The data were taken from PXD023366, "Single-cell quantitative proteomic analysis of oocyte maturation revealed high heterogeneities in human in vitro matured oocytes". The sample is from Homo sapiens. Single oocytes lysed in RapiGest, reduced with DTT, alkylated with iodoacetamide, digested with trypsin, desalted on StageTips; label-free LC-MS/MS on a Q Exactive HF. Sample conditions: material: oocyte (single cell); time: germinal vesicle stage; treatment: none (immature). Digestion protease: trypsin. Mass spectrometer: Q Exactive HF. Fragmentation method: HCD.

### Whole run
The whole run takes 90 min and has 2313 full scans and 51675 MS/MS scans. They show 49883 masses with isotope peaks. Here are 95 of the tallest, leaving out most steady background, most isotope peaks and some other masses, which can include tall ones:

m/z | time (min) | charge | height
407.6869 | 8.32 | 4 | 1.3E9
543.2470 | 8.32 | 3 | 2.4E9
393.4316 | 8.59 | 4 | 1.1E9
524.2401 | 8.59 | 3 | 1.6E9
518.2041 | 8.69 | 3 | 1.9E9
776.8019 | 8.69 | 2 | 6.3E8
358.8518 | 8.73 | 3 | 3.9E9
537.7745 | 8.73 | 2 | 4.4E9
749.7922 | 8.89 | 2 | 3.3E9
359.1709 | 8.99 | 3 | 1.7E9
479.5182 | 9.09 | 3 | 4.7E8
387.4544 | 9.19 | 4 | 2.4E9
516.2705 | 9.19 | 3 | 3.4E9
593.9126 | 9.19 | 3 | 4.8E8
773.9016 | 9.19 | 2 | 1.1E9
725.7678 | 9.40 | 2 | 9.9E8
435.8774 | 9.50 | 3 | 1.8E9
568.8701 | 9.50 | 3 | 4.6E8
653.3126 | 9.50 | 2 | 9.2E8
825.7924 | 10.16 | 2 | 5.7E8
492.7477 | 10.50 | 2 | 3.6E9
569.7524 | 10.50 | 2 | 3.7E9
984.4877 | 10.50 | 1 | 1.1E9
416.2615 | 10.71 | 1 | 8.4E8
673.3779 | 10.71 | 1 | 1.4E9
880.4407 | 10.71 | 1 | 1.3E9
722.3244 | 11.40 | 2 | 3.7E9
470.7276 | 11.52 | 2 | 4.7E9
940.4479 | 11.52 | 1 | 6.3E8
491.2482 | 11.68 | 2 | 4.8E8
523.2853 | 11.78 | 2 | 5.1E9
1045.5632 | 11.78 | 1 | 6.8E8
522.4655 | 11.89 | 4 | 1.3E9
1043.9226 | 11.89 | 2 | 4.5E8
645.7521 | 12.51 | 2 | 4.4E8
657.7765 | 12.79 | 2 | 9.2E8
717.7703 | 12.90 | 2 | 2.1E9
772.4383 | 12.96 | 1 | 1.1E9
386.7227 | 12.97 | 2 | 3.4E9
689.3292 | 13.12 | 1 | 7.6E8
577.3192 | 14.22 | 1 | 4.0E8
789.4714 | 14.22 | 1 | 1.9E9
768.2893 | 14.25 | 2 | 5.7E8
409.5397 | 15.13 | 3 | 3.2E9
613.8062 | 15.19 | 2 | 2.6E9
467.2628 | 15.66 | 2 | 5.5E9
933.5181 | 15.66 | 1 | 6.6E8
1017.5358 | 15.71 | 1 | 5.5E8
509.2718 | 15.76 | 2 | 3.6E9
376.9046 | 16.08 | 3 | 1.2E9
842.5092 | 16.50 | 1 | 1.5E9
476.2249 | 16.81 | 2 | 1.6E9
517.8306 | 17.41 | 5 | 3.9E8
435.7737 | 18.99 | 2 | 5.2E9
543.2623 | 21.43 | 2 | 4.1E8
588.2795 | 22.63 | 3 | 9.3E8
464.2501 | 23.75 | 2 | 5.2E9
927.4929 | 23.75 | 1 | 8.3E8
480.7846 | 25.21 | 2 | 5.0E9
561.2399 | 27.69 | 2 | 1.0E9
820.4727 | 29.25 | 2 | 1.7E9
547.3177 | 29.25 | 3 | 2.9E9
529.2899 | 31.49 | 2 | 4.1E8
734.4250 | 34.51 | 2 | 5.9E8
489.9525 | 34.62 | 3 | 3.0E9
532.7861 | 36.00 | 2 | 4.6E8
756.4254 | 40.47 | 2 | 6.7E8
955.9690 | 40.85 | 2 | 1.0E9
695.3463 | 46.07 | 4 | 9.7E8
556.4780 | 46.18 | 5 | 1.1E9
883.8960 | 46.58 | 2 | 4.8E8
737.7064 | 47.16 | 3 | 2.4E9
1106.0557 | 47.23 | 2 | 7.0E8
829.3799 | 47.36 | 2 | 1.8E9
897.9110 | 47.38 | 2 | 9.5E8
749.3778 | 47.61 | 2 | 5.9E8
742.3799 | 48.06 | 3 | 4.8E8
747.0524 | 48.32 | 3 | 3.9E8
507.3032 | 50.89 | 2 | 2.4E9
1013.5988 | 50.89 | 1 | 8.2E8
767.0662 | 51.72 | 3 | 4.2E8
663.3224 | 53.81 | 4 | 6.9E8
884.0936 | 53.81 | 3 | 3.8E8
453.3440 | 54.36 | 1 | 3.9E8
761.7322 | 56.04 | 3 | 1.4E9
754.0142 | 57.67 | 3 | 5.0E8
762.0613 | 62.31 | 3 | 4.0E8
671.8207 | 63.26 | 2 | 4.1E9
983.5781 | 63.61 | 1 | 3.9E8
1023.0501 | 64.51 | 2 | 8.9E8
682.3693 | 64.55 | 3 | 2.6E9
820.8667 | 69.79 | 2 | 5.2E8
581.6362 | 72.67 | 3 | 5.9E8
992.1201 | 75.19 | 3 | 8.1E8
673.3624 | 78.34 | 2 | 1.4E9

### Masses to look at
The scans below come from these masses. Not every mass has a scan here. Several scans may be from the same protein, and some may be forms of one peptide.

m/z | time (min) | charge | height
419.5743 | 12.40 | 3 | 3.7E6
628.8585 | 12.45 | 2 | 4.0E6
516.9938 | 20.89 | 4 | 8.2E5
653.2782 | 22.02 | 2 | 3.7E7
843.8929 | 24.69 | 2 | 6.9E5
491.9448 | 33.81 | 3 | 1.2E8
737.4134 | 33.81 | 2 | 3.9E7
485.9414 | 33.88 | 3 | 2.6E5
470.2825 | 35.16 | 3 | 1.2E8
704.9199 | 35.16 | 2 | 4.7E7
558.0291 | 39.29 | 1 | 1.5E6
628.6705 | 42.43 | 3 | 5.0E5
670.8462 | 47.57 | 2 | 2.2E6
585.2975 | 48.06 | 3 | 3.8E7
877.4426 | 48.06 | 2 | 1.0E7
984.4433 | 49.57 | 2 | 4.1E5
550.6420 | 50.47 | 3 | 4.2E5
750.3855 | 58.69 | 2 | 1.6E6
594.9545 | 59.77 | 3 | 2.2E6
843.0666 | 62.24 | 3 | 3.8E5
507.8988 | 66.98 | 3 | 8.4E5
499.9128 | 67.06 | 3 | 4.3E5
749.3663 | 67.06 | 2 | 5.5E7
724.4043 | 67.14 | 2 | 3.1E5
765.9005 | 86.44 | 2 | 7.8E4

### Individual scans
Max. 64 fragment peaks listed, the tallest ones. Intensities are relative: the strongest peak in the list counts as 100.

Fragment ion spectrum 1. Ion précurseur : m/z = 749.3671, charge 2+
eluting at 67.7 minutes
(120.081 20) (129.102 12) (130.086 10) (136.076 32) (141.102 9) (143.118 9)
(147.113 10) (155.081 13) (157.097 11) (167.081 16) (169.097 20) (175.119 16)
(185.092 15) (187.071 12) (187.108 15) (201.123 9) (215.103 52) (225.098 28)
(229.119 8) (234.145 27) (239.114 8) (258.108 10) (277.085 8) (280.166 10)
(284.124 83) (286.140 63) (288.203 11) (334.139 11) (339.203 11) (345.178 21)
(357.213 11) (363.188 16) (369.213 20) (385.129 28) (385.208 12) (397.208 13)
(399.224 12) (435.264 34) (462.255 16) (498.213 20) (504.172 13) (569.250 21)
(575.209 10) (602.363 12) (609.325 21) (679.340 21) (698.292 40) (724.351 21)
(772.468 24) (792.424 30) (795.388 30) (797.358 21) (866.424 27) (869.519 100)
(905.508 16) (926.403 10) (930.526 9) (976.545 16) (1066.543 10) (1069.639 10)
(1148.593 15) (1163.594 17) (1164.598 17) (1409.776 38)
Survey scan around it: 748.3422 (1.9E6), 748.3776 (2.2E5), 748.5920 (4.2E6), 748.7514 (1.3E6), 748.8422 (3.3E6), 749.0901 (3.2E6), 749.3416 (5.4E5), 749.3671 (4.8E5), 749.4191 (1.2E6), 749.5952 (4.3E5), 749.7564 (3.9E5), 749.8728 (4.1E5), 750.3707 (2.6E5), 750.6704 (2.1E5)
Explained peaks: 175.119 is y1, 288.203 is y2, 679.340 is y5, 792.424 is y6, 905.508 is y7, 976.545 is y8, 1148.593 is y10, 187.071 is b2, 504.172 is b5-H2O, 575.209 is b6-H2O, 120.081 is immonium F, 136.076 is immonium Y
Candidate: EGYGDALLFDELR
Posterior probability: 0.99
Probably mixed in: VDAVLVTHPGADSLPGLNSLLR [z=3] - 215.103 is b2, 286.140 is b3, 385.208 is b4, 602.363 is y5, 772.468 is y7, 869.519 is y8, 1069.639 is y10, 1409.776 is y14

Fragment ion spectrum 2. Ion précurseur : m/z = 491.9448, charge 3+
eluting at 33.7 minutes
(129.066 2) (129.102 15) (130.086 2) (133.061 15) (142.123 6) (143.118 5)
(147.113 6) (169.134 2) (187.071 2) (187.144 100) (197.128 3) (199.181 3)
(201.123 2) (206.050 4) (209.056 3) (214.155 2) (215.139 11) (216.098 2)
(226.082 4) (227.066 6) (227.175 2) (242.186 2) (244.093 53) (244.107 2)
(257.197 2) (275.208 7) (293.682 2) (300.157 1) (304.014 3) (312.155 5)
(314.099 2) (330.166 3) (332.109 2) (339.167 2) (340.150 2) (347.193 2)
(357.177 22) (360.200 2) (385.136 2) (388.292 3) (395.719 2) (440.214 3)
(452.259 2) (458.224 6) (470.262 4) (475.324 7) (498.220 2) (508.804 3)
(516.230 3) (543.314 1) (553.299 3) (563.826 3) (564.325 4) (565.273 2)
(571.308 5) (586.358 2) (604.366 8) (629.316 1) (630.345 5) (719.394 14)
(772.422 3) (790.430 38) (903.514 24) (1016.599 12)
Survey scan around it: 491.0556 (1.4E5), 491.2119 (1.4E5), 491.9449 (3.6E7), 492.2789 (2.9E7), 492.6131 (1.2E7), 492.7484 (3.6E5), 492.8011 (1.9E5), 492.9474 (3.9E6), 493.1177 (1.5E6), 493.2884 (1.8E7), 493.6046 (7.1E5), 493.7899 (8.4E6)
Explained peaks: 147.113 is y1, 275.208 is y2, 388.292 is y3, 475.324 is y4, 604.366 is y5, 719.394 is y6, 360.200 is y6^2, 790.430 is y7, 395.719 is y7^2, 903.514 is y8, 452.259 is y8^2, 1016.599 is y9, 508.804 is y9^2, 630.345 is y11^2, 215.139 is b2, 330.166 is b3, 458.224 is b4, 571.308 is b5, 129.102 is y1-H2O, 130.086 is y1-NH3, 257.197 is y2-H2O, 586.358 is y5-H2O, 293.682 is y5-H2O^2, 772.422 is y7-H2O, 563.826 is y10-H2O^2, 564.325 is y10-NH3^2, 197.128 is b2-H2O, 312.155 is b3-H2O, 440.214 is b4-H2O, 553.299 is b5-H2O, 187.144 is a2, 543.314 is a5, 187.071 is int. AD, 199.181 is int. LL-CO, 201.123 is int. SL, 216.098 is int. DQ-CO, 227.175 is int. LL, 242.186 is int. LK, 244.093 is int. DQ, 300.157 is int. LAD, 314.099 is int. DES-H2O, 332.109 is int. DES, 357.177 is int. IDQ, 470.262 is int. IDQL
Candidate: TIDQLLADESLKK
Posterior probability: 0.99

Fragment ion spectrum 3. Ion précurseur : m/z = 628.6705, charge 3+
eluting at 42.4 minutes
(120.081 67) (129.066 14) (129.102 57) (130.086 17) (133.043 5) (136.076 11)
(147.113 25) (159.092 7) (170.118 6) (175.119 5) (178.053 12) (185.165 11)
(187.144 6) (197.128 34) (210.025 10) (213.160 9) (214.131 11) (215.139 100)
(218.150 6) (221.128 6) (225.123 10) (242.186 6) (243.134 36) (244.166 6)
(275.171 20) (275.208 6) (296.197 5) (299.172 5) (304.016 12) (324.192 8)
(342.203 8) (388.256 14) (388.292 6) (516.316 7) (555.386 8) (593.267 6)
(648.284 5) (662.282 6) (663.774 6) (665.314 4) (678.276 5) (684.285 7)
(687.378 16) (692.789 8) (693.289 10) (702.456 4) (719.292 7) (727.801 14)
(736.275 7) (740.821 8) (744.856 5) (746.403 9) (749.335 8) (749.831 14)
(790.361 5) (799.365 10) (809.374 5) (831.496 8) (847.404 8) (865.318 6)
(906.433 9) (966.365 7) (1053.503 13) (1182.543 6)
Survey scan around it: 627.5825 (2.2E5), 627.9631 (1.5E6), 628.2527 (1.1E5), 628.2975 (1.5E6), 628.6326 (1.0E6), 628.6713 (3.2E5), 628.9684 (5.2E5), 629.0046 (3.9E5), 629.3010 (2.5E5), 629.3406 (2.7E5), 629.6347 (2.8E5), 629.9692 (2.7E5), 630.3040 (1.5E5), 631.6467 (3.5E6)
Explained peaks: 147.113 is y1, 275.208 is y2, 388.292 is y3, 746.403 is y6, 906.433 is y7, 1053.503 is y8, 1182.543 is y9, 665.314 is y10^2, 242.186 is b2, 555.386 is b5, 702.456 is b6, 831.496 is b7, 129.102 is y1-H2O, 130.086 is y1-NH3, 120.081 is immonium F, 133.043 is immonium C(cam)
Candidate: KLTLVFEFC(+57.02)DQDLKK
Posterior probability: 0.99

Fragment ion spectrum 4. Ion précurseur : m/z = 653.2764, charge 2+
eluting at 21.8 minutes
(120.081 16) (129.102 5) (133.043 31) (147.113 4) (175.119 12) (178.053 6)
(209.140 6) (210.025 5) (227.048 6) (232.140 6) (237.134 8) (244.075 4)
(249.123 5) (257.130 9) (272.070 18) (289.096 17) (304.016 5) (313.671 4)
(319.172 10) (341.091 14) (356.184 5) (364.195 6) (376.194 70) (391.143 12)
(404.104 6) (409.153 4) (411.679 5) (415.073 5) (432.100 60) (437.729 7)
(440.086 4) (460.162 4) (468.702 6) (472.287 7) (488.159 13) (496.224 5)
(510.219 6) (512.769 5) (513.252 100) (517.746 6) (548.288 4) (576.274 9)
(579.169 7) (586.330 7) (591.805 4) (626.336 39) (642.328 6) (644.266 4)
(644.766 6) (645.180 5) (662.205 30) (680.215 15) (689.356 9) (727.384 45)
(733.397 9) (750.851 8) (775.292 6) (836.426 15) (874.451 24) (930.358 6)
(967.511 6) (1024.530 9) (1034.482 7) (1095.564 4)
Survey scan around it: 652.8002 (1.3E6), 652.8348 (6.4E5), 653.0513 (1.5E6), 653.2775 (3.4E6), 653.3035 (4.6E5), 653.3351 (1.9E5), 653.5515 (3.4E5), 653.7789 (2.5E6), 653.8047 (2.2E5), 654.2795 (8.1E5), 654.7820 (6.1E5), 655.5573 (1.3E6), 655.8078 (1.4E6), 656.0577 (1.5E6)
Explained peaks: 175.119 is y1, 232.140 is y2, 319.172 is y3, 376.194 is y4, 513.252 is y5, 257.130 is y5^2, 626.336 is y6, 313.671 is y6^2, 727.384 is y7, 364.195 is y7^2, 874.451 is y8, 437.729 is y8^2, 1034.482 is y9, 517.746 is y9^2, 272.070 is b2, 432.100 is b3, 579.169 is b4, 680.215 is b5, 930.358 is b7, 496.224 is y5-NH3, 415.073 is b3-NH3, 662.205 is b5-H2O, 775.292 is b6-H2O, 133.043 is a1, 244.075 is a2, 404.104 is a3, 644.266 is precursor-H2O^2, 644.766 is precursor-NH3^2, 249.123 is int. FT, 391.143 is int. C(+57.02)FT-H2O, 409.153 is int. C(+57.02)FT, 120.081 is immonium F
Candidate: C(+57.02)Q(-17.03)C(+57.02)FTIHGSGR
Posterior probability: 0.90

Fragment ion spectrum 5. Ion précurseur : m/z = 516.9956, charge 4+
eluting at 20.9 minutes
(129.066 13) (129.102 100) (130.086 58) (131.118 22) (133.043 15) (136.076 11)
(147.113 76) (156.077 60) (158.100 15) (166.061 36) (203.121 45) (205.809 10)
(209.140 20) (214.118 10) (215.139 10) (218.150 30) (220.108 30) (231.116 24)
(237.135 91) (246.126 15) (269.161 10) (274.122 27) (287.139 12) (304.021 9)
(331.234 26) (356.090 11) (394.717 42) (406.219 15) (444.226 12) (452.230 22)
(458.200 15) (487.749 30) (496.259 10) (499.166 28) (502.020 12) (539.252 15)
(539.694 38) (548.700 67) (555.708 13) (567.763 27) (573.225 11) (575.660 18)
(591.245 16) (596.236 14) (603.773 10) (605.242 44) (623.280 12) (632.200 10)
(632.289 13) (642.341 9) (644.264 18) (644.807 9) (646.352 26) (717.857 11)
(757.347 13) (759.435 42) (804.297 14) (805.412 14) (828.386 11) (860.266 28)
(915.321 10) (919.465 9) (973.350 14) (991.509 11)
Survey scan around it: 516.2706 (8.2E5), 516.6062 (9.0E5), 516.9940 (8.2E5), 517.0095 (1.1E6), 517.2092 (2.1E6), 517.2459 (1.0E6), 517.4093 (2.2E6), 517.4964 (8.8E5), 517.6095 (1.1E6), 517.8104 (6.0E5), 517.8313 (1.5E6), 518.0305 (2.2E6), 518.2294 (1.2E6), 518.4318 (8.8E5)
Explained peaks: 156.077 is y1, 269.161 is y2, 406.219 is y3, 136.076 is y3^3, 642.341 is y5, 805.412 is y6, 991.509 is y8, 496.259 is y8^2, 231.116 is b2, 444.226 is b4, 203.121 is a2
Candidate: MVVNEGSDGGQSVYHVHLH
Posterior probability: 0.90

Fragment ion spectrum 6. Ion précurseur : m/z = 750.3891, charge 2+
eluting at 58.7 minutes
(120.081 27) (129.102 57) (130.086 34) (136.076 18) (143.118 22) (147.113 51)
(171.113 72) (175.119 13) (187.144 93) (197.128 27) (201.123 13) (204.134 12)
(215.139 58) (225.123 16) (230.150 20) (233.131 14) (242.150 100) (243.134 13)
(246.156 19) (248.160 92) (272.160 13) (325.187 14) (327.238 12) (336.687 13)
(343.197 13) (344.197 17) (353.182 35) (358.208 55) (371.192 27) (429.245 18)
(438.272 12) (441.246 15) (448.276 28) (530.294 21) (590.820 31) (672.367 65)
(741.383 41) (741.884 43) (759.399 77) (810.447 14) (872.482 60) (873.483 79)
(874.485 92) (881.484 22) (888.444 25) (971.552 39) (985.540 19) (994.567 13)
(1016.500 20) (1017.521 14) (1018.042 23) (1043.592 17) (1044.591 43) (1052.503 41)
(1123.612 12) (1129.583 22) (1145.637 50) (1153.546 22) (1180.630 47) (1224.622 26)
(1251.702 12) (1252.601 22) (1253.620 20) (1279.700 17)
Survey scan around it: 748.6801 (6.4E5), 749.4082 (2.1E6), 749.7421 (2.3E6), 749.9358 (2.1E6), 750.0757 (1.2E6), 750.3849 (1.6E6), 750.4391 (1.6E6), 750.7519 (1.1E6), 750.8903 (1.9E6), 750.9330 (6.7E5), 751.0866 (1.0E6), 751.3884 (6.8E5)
Explained peaks: 147.113 is y1, 248.160 is y2, 448.276 is y4, 888.444 is y8, 1016.500 is y9, 1129.583 is y10, 243.134 is b2, 371.192 is b3, 1052.503 is b9, 1153.546 is b10, 129.102 is y1-H2O, 130.086 is y1-NH3, 230.150 is y2-H2O, 225.123 is b2-H2O, 353.182 is b3-H2O, 215.139 is a2, 343.197 is a3, 741.383 is precursor-H2O^2, 120.081 is immonium F, 741.884 is precursor-H2O^2 iso1
Candidate: ELQLQGFVDTVTK, carrying a sodium ion in place of a proton (+21.982 Da) at an undetermined site
Posterior probability: 0.90

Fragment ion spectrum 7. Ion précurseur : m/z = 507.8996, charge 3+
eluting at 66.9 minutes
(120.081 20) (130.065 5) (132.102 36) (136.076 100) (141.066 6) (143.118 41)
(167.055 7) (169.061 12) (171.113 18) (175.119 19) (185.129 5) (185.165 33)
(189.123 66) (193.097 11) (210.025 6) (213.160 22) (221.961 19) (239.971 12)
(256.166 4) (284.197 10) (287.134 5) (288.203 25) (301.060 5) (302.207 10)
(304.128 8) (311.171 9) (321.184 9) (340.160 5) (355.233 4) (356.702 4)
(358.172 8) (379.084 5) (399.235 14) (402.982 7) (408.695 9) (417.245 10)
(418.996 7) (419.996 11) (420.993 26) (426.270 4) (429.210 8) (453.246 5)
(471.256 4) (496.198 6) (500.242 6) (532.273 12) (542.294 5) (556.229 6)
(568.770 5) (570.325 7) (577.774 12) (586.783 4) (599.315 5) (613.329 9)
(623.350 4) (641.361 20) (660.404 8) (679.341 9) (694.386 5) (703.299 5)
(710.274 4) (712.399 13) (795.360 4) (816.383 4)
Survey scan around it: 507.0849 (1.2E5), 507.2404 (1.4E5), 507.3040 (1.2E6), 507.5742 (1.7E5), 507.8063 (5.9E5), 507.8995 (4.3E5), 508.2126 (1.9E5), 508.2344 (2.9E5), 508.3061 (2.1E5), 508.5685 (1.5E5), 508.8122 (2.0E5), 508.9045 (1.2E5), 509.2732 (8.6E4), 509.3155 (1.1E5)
Against scan 1, this peptide measures about 23.96 Da heavier. Recurring here: scan 1's y1 and y2. Moved by the same mass: scan 1's y5 to 703.299, y6 to 816.383.
Explained peaks: 175.119 is y1, 288.203 is y2, 417.245 is y3, 556.229 is y4, 703.299 is y5, 816.383 is y6, 408.695 is y6^2, 586.783 is y10^2, 399.235 is y3-H2O, 577.774 is y10-H2O^2, 169.061 is b2-H2O, 120.081 is immonium F, 136.076 is immonium Y
Candidate: EGYGDALLFDELR plus an aluminium ion in place of three protons (+23.958 Da), site not determined
Posterior probability: 0.90

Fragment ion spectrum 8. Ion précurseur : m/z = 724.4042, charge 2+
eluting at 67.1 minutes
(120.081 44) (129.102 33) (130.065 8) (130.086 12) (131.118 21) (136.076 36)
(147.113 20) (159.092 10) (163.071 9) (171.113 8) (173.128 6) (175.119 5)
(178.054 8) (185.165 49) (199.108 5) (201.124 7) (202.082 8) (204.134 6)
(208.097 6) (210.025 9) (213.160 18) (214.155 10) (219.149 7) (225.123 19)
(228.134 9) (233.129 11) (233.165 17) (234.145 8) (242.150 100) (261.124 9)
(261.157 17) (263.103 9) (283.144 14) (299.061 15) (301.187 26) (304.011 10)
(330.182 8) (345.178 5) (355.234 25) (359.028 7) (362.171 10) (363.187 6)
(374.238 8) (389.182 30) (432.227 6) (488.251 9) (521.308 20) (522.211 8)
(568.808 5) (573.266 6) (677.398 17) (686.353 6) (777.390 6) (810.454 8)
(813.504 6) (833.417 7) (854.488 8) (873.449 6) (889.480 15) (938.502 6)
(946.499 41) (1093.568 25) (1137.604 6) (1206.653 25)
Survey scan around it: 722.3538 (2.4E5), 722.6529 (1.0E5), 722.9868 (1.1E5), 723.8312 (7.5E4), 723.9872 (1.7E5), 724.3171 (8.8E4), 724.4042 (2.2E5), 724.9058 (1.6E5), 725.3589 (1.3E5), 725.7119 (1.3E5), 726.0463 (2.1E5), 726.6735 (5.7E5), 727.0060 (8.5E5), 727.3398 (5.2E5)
Explained peaks: 147.113 is y1, 261.157 is y2, 374.238 is y3, 521.308 is y4, 677.398 is y6, 889.480 is y8, 946.499 is y9, 1093.568 is y10, 1206.653 is y11, 242.150 is b2, 355.234 is b3, 129.102 is y1-H2O, 130.086 is y1-NH3, 225.123 is b2-NH3, 214.155 is a2, 228.134 is int. LN, 120.081 is immonium F
Candidate: IQLFGPDGVFLNK
Posterior probability: 0.99

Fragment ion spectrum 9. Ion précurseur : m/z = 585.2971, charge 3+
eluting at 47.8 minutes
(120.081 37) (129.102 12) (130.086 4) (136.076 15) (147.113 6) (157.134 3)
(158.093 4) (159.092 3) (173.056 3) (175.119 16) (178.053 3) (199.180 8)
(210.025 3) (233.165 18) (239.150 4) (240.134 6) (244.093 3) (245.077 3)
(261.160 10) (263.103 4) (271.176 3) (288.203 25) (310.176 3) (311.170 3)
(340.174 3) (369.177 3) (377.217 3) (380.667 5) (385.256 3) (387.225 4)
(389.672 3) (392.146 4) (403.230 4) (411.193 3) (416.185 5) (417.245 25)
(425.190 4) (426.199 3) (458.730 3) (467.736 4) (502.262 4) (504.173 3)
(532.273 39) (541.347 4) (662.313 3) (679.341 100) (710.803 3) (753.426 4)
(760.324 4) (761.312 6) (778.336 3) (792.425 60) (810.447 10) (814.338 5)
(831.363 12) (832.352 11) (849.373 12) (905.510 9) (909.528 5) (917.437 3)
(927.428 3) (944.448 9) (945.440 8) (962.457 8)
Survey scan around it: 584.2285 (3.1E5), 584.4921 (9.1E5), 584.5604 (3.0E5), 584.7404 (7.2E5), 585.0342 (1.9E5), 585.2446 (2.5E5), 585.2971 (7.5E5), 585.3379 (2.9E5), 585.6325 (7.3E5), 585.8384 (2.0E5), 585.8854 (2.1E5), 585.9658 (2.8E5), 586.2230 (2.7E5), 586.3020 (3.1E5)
Relative to scan 1, this peptide measures about 256.15 Da heavier. Shared peaks include scan 1's y1, y2, y5, y6 and y7.
Explained peaks: 175.119 is y1, 288.203 is y2, 417.245 is y3, 532.273 is y4, 679.341 is y5, 340.174 is y5^2, 792.425 is y6, 905.510 is y7, 778.336 is b7, 389.672 is b7^2, 849.373 is b8, 425.190 is b8^2, 962.457 is b9, 158.093 is y1-NH3, 271.176 is y2-NH3, 662.313 is y5-NH3, 239.150 is b2-H2O, 240.134 is b2-NH3, 120.081 is b2-H2O^2, 369.177 is b3-NH3, 426.199 is b4-NH3, 760.324 is b7-H2O, 761.312 is b7-NH3, 380.667 is b7-H2O^2, 831.363 is b8-H2O, 832.352 is b8-NH3, 416.185 is b8-H2O^2, 944.448 is b9-H2O, 945.440 is b9-NH3, 173.056 is int. GD, 233.165 is int. LF-CO, 244.093 is int. GDA, 245.077 is int. DE, 261.160 is int. LF, 263.103 is int. FD, 392.146 is int. FDE, 136.076 is immonium Y
Candidate: QKEGYGDALLFDELR
Posterior probability: 0.99

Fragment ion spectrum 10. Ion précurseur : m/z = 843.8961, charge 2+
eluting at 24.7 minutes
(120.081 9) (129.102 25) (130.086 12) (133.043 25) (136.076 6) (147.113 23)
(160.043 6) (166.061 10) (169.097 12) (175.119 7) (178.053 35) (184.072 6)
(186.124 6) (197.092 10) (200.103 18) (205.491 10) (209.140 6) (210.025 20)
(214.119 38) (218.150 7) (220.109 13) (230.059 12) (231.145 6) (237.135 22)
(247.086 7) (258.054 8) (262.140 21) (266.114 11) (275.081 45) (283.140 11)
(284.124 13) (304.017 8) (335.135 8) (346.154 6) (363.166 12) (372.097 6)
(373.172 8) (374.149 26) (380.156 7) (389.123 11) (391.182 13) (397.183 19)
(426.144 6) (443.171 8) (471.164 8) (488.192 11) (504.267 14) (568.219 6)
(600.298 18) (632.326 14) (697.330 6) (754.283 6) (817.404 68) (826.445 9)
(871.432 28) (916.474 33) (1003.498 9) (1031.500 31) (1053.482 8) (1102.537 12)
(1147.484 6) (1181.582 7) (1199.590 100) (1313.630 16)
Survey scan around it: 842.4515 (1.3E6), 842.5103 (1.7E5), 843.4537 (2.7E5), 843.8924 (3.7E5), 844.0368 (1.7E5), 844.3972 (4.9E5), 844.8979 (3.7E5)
Explained peaks: 147.113 is y1, 262.140 is y2, 391.182 is y3, 504.267 is y4, 632.326 is y5, 817.404 is y7, 916.474 is y8, 1031.500 is y9, 1102.537 is y10, 1199.590 is y11, 600.298 is y11^2, 1313.630 is y12, 214.119 is b2, 374.149 is b3, 488.192 is b4, 129.102 is y1-H2O, 130.086 is y1-NH3, 373.172 is y3-H2O, 1181.582 is y11-H2O, 197.092 is b2-NH3, 471.164 is b4-NH3, 568.219 is b5-NH3, 754.283 is b7-NH3, 186.124 is a2, 346.154 is a3, 169.097 is int. PA, 247.086 is int. NC(+57.02)-CO, 275.081 is int. NC(+57.02), 283.140 is int. NPA, 284.124 is int. PAD, 389.123 is int. NC(+57.02)N, 443.171 is int. C(+57.02)NPA, 133.043 is immonium C(cam)
Candidate: VNC(+57.02)NPADVGQQLEDK
Posterior probability: 0.99

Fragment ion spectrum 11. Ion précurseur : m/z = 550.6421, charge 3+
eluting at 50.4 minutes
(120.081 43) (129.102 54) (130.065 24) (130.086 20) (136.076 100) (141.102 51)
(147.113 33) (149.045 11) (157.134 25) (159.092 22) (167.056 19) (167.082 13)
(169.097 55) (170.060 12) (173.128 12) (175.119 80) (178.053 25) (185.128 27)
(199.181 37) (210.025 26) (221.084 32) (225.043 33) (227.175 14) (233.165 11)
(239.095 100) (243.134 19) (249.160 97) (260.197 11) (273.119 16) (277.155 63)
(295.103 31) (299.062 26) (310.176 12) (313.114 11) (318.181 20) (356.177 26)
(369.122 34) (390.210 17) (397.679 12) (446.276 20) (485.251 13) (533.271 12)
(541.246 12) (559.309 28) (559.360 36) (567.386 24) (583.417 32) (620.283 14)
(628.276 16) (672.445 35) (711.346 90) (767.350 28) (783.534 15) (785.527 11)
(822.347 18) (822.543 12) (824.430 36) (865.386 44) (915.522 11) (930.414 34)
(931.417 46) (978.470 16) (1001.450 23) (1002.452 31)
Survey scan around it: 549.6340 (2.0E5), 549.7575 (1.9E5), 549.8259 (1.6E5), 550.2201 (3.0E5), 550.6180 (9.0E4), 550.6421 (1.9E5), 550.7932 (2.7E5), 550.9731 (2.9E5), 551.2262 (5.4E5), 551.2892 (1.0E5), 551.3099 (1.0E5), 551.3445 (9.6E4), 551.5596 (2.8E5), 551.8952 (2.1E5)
Explained peaks: 147.113 is y1, 310.176 is y2, 541.246 is y4, 628.276 is y5, 397.679 is y7^2, 865.386 is y8, 978.470 is y9, 446.276 is b4, 559.360 is b5, 672.445 is b6, 785.527 is b7, 129.102 is y1-H2O, 130.086 is y1-NH3, 169.097 is b2-NH3, 318.181 is int. GFL, 120.081 is immonium F, 136.076 is immonium Y
Candidate: KGFLLLLAS(-18.01)PSAC(+57.02)YK
Posterior probability: 0.80
Next best: KGFLLLLASPS(-18.01)AC(+57.02)YK (0.05)
The doubt is over which residue is modified.

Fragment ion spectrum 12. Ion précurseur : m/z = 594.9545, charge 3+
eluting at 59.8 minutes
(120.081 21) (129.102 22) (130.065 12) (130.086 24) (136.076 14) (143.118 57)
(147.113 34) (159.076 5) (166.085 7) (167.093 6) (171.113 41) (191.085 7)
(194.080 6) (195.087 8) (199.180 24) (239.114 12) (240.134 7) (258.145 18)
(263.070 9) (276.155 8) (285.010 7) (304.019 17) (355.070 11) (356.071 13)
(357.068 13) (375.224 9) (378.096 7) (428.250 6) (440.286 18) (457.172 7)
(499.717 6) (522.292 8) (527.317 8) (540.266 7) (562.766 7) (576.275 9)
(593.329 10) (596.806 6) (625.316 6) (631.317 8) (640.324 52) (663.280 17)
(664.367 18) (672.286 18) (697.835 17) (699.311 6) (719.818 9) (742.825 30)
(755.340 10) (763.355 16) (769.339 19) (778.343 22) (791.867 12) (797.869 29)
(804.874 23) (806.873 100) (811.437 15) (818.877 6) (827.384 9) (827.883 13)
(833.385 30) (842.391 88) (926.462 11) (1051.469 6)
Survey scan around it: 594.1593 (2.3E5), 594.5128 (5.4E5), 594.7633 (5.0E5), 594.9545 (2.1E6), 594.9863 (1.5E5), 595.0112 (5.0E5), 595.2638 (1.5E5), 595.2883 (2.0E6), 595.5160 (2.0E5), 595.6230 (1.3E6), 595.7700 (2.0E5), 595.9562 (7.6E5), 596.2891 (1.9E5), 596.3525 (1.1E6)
Explained peaks: none
Candidate: unassigned

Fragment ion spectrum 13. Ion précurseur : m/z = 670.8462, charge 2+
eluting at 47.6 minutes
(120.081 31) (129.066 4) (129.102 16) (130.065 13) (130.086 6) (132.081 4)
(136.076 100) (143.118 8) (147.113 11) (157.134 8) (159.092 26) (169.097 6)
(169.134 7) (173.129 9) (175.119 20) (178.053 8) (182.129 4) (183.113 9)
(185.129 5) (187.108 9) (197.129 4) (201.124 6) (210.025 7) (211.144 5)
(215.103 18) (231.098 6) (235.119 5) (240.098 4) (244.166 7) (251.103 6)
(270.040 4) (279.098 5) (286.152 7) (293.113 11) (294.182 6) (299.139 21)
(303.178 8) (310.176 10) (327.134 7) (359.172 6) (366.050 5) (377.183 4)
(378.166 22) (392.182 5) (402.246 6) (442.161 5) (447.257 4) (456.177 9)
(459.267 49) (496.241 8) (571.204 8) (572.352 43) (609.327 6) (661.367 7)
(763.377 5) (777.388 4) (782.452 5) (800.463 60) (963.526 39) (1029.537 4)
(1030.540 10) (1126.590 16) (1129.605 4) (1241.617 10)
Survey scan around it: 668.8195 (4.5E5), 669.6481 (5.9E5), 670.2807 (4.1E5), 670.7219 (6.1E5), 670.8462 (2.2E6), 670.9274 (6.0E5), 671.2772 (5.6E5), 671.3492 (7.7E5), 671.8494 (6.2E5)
Explained peaks: 175.119 is y1, 303.178 is y2, 402.246 is y3, 459.267 is y4, 572.352 is y5, 800.463 is y7, 963.526 is y8, 1126.590 is y9, 1241.617 is y10, 215.103 is b2, 378.166 is b3, 286.152 is y2-NH3, 782.452 is y7-H2O, 187.108 is a2, 251.103 is int. DY-CO, 279.098 is int. DY, 293.113 is int. YE, 299.139 is int. YY-CO, 327.134 is int. YY, 392.182 is int. YEV, 442.161 is int. DYY, 456.177 is int. YYE, 571.204 is int. DYYE, 136.076 is immonium Y
Candidate: VDYYEVLGVQR
Posterior probability: 0.99

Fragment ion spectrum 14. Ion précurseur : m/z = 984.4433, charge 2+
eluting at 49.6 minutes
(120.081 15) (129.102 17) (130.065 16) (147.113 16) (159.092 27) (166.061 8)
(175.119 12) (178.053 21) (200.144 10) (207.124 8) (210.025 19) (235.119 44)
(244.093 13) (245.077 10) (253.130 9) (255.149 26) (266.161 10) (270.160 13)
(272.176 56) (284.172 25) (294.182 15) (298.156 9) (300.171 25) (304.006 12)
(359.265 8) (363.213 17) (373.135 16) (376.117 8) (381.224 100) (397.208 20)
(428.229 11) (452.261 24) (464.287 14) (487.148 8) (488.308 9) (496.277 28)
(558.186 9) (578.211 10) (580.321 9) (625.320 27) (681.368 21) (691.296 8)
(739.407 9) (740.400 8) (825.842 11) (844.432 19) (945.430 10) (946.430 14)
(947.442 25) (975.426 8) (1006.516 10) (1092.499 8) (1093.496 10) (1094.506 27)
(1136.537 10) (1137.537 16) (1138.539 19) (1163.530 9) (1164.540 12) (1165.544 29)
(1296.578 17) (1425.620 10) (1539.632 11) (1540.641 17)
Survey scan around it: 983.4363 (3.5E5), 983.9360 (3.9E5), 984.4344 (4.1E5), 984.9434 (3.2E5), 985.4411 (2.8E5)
Explained peaks: 147.113 is y1, 284.172 is y2, 381.224 is y3, 452.261 is y4, 580.321 is y5, 681.368 is y6, 844.432 is y7, 947.442 is y8, 1094.506 is y9, 1165.544 is y10, 1296.578 is y11, 1425.620 is y12, 300.171 is b2, 428.229 is b3, 129.102 is y1-H2O, 266.161 is y2-H2O, 363.213 is y3-H2O, 272.176 is a2, 207.124 is int. PH-CO, 235.119 is int. PH, 244.093 is int. QD, 245.077 is int. DE, 373.135 is int. QDE, 376.117 is int. DEM, 120.081 is immonium F, 159.092 is immonium W
Candidate: WLQDEMAFCYTQAPHK
Posterior probability: 0.99

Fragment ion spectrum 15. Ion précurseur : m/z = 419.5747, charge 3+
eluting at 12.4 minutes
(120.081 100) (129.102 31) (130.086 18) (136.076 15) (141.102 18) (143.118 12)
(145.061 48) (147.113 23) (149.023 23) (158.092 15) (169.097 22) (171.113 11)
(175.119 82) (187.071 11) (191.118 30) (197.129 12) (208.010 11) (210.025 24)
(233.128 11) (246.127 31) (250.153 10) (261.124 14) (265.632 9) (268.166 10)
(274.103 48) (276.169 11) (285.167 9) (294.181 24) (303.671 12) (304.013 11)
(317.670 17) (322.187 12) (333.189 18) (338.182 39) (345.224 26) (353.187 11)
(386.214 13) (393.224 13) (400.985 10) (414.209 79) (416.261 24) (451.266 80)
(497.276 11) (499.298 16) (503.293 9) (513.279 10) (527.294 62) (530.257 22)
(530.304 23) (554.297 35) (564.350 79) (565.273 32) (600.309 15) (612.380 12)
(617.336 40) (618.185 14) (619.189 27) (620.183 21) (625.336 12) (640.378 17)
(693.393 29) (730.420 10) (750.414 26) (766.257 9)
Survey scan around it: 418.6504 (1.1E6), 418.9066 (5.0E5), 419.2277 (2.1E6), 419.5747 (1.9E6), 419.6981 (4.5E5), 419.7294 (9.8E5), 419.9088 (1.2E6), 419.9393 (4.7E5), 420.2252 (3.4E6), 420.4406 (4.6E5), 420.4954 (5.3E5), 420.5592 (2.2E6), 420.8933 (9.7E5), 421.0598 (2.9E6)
Explained peaks: 175.119 is y1, 345.224 is y3, 416.261 is y4, 530.304 is y5, 617.336 is y6, 730.420 is y7, 285.167 is b2, 414.209 is b3, 527.294 is b4, 640.378 is b5, 158.092 is y1-NH3, 513.279 is y5-NH3, 600.309 is y6-NH3, 386.214 is a3, 499.298 is a4, 612.380 is a5
Candidate: RQEILSNAGLR
Posterior probability: 0.99

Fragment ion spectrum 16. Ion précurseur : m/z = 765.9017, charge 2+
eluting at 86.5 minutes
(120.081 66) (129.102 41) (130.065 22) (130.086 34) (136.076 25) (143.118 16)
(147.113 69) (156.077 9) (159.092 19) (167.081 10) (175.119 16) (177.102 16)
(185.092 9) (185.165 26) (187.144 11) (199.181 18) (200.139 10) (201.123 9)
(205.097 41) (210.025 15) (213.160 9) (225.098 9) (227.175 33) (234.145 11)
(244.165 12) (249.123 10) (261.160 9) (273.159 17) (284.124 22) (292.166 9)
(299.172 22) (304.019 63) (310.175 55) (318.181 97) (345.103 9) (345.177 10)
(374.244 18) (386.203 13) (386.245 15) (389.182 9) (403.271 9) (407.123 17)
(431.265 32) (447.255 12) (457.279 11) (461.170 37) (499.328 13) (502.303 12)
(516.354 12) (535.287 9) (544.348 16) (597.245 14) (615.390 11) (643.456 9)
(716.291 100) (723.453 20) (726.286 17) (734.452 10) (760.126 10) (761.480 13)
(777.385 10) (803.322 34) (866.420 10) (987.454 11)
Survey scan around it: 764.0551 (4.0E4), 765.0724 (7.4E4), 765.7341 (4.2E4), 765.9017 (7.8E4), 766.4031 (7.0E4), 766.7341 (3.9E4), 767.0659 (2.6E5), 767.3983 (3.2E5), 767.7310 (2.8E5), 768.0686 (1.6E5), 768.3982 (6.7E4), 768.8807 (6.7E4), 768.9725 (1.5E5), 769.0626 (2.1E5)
Explained peaks: 147.113 is y1, 310.175 is y2, 461.170 is y3, 716.291 is y6, 803.322 is y7, 205.097 is b2, 318.181 is b3, 431.265 is b4, 544.348 is b5, 129.102 is y1-H2O, 130.086 is y1-NH3, 292.166 is y2-H2O, 177.102 is a2, 403.271 is a4, 516.354 is a5, 167.081 is int. SP-H2O, 185.092 is int. SP, 199.181 is int. LL-CO, 227.175 is int. LL, 261.160 is int. FL, 374.244 is int. FLL, 407.123 is int. PSAC(+47.98), 120.081 is immonium F, 136.076 is immonium Y
Candidate: GFLLLLASPSAC(+47.98)YK
Posterior probability: 0.90

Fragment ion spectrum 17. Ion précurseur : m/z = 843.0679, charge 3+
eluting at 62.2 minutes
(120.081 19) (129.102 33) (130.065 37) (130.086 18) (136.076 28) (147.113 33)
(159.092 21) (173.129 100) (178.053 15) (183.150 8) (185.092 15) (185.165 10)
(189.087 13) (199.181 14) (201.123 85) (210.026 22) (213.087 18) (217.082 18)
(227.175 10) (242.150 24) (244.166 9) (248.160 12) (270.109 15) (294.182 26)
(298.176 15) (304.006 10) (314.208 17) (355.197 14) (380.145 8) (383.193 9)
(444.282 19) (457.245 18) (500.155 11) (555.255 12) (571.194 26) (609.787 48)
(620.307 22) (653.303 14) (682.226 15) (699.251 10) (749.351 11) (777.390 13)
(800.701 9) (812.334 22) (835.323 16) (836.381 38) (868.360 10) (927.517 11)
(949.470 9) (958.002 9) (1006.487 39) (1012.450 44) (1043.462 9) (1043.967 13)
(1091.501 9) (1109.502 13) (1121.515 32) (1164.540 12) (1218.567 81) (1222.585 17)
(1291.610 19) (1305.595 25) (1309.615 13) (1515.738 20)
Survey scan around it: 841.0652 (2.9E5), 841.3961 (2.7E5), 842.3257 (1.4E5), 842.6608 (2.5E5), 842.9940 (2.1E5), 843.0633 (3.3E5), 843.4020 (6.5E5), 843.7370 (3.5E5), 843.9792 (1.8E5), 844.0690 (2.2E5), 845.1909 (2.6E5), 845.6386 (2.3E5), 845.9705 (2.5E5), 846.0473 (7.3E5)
Explained peaks: 147.113 is y1, 294.182 is y2, 457.245 is y3, 620.307 is y4, 749.351 is y5, 836.381 is y6, 949.470 is y7, 1006.487 is y8, 1121.515 is y9, 1218.567 is y10, 609.787 is y10^2, 1305.595 is y11, 653.303 is y11^2, 1515.738 is y13, 1043.462 is y18^2, 201.123 is b2, 314.208 is b3, 1012.450 is b9, 1109.502 is b10, 555.255 is b10^2, 1222.585 is b11, 1309.615 is b12, 129.102 is y1-H2O, 130.086 is y1-NH3, 1091.501 is b10-H2O, 1291.610 is b12-H2O, 173.129 is a2, 185.092 is int. SP, 189.087 is int. SE-CO, 199.181 is int. LL-CO, 213.087 is int. DP, 217.082 is int. SE, 227.175 is int. LL, 242.150 is int. LQ, 270.109 is int. PDG, 298.176 is int. PLS, 380.145 is int. SEY, 383.193 is int. PDGL, 500.155 is int. C(+57.02)SHD, 120.081 is immonium F, 136.076 is immonium Y, 1043.967 is y18^2 iso1
Candidate: SLLQAC(+57.02)SHDPLSPDGLSEYYFK
Posterior probability: 0.99

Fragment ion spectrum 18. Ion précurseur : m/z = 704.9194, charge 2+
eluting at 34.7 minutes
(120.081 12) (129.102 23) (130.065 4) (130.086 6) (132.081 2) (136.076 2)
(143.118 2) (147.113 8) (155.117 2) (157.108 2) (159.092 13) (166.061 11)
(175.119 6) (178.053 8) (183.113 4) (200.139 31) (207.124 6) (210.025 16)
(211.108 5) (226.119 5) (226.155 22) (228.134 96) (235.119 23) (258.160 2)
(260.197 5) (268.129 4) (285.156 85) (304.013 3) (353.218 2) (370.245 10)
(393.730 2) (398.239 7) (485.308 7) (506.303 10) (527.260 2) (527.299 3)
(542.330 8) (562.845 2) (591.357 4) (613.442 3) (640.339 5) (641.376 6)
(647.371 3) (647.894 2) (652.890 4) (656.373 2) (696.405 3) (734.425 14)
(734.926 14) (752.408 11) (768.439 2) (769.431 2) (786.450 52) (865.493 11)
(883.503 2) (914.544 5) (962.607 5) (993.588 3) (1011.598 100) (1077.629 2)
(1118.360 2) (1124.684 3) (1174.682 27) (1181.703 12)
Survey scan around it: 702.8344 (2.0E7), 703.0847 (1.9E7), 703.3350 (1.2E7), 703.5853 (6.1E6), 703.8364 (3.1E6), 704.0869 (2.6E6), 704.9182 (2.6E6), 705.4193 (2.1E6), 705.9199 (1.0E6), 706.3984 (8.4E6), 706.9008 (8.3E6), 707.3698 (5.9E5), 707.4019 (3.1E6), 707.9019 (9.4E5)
Explained peaks: 147.113 is y1, 260.197 is y2, 485.308 is y4, 542.330 is y5, 786.450 is y7, 393.730 is y7^2, 914.544 is y8, 1011.598 is y9, 506.303 is y9^2, 1124.684 is y10, 562.845 is y10^2, 1181.703 is y11, 591.357 is y11^2, 647.894 is y12^2, 228.134 is b2, 285.156 is b3, 398.239 is b4, 129.102 is y1-H2O, 130.086 is y1-NH3, 370.245 is y3-H2O, 769.431 is y7-NH3, 211.108 is b2-NH3, 268.129 is b3-NH3, 200.139 is a2, 696.405 is precursor-NH3^2, 226.119 is int. PQ, 226.155 is int. PK, 527.260 is int. PFGPQ, 527.299 is int. PKPFG, 120.081 is immonium F
Candidate: NLGIPKPFGPQIK
Posterior probability: 0.99

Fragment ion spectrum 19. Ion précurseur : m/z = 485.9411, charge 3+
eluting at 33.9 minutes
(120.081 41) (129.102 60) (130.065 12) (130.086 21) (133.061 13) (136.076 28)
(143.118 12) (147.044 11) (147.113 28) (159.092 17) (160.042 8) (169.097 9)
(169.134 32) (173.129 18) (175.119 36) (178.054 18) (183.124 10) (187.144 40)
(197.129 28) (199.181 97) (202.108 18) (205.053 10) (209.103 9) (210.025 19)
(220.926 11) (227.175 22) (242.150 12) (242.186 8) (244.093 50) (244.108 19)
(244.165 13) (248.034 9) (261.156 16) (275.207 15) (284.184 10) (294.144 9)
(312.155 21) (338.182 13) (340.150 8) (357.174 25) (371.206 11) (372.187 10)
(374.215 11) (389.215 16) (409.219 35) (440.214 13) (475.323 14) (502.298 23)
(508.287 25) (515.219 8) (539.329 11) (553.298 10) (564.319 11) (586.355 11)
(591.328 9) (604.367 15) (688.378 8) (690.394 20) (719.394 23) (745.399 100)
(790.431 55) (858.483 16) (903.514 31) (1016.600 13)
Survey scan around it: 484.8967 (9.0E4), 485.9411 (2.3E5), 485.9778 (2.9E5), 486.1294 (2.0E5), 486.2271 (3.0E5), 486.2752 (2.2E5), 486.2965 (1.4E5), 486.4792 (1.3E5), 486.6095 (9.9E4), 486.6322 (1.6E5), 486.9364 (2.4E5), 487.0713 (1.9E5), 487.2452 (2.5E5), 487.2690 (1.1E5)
Compared with scan 2, this peptide measures about 18.01 Da lighter. Shared peaks include that scan's y1, y2, y4, y5, y6, y7, y8 and y9. Shifted by that mass: that scan's b2 to 197.129, b3 to 312.155, b4 to 440.214, b5 to 553.298.
Explained peaks: 147.113 is y1, 275.207 is y2, 475.323 is y4, 604.367 is y5, 719.394 is y6, 790.431 is y7, 903.514 is y8, 1016.600 is y9, 197.129 is b2, 312.155 is b3, 440.214 is b4, 553.298 is b5, 129.102 is y1-H2O, 130.086 is y1-NH3, 586.355 is y5-H2O, 564.319 is y10-NH3^2, 294.144 is b3-H2O, 169.134 is a2
Candidate: T(-18.01)IDQLLADESLKK
Posterior probability: 0.80
Next best: TID(-18.01)QLLADESLKK (0.05)
The doubt is over which residue is modified.

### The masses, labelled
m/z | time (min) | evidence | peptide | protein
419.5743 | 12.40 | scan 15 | RQEILSNAGLR | ASMTL
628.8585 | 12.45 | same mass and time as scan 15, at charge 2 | RQEILSNAGLR | ASMTL
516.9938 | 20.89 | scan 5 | MVVNEGSDGGQSVYHVHLH | HINT1
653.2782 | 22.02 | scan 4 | C(+57.02)Q(-17.03)C(+57.02)FTIHGSGR | PADI6
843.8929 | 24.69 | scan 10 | VNC(+57.02)NPADVGQQLEDK | PADI6
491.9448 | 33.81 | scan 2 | TIDQLLADESLKK | PADI6
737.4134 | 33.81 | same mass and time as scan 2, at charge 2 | TIDQLLADESLKK | PADI6
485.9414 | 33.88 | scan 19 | T(-18.01)IDQLLADESLKK (site uncertain) | PADI6
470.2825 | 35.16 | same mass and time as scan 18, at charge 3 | NLGIPKPFGPQIK | PADI6
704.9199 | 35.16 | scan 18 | NLGIPKPFGPQIK | PADI6
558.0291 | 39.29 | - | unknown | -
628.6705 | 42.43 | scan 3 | KLTLVFEFC(+57.02)DQDLKK | CDK5
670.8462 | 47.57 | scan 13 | VDYYEVLGVQR | DNAJB6
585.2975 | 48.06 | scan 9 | QKEGYGDALLFDELR | PADI6
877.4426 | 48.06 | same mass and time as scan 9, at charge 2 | QKEGYGDALLFDELR | PADI6
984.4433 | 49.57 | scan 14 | WLQDEMAFCYTQAPHK | PADI6
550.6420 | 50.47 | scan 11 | KGFLLLLAS(-18.01)PSAC(+57.02)YK (site uncertain) | PADI6
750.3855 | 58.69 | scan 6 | ELQLQGFVDTVTK with a sodium ion in place of a proton (+21.982 Da) (unlocalised) | PADI6
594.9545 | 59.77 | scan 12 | unknown | -
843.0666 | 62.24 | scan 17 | SLLQAC(+57.02)SHDPLSPDGLSEYYFK | CPEB1
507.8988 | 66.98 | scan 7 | EGYGDALLFDELR with an aluminium ion in place of three protons (+23.958 Da) (unlocalised) | PADI6
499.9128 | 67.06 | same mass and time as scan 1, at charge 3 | EGYGDALLFDELR | PADI6
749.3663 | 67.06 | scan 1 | EGYGDALLFDELR | PADI6
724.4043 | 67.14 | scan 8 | IQLFGPDGVFLNK | TRIM71
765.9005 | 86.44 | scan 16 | GFLLLLASPSAC(+47.98)YK | PADI6

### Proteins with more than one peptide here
- Scans 1, 2, 4, 6, 7, 9, 10, 11, 14, 16, 18 and 19: 10 peptides of Inactive protein-arginine deiminase type-6 (PADI6, Q6TGC4). These scans cover residues 45-55, 161-175, 322-334, 356-371, 498-512, 518-532, 545-557 and 626-638 of its 694 residues.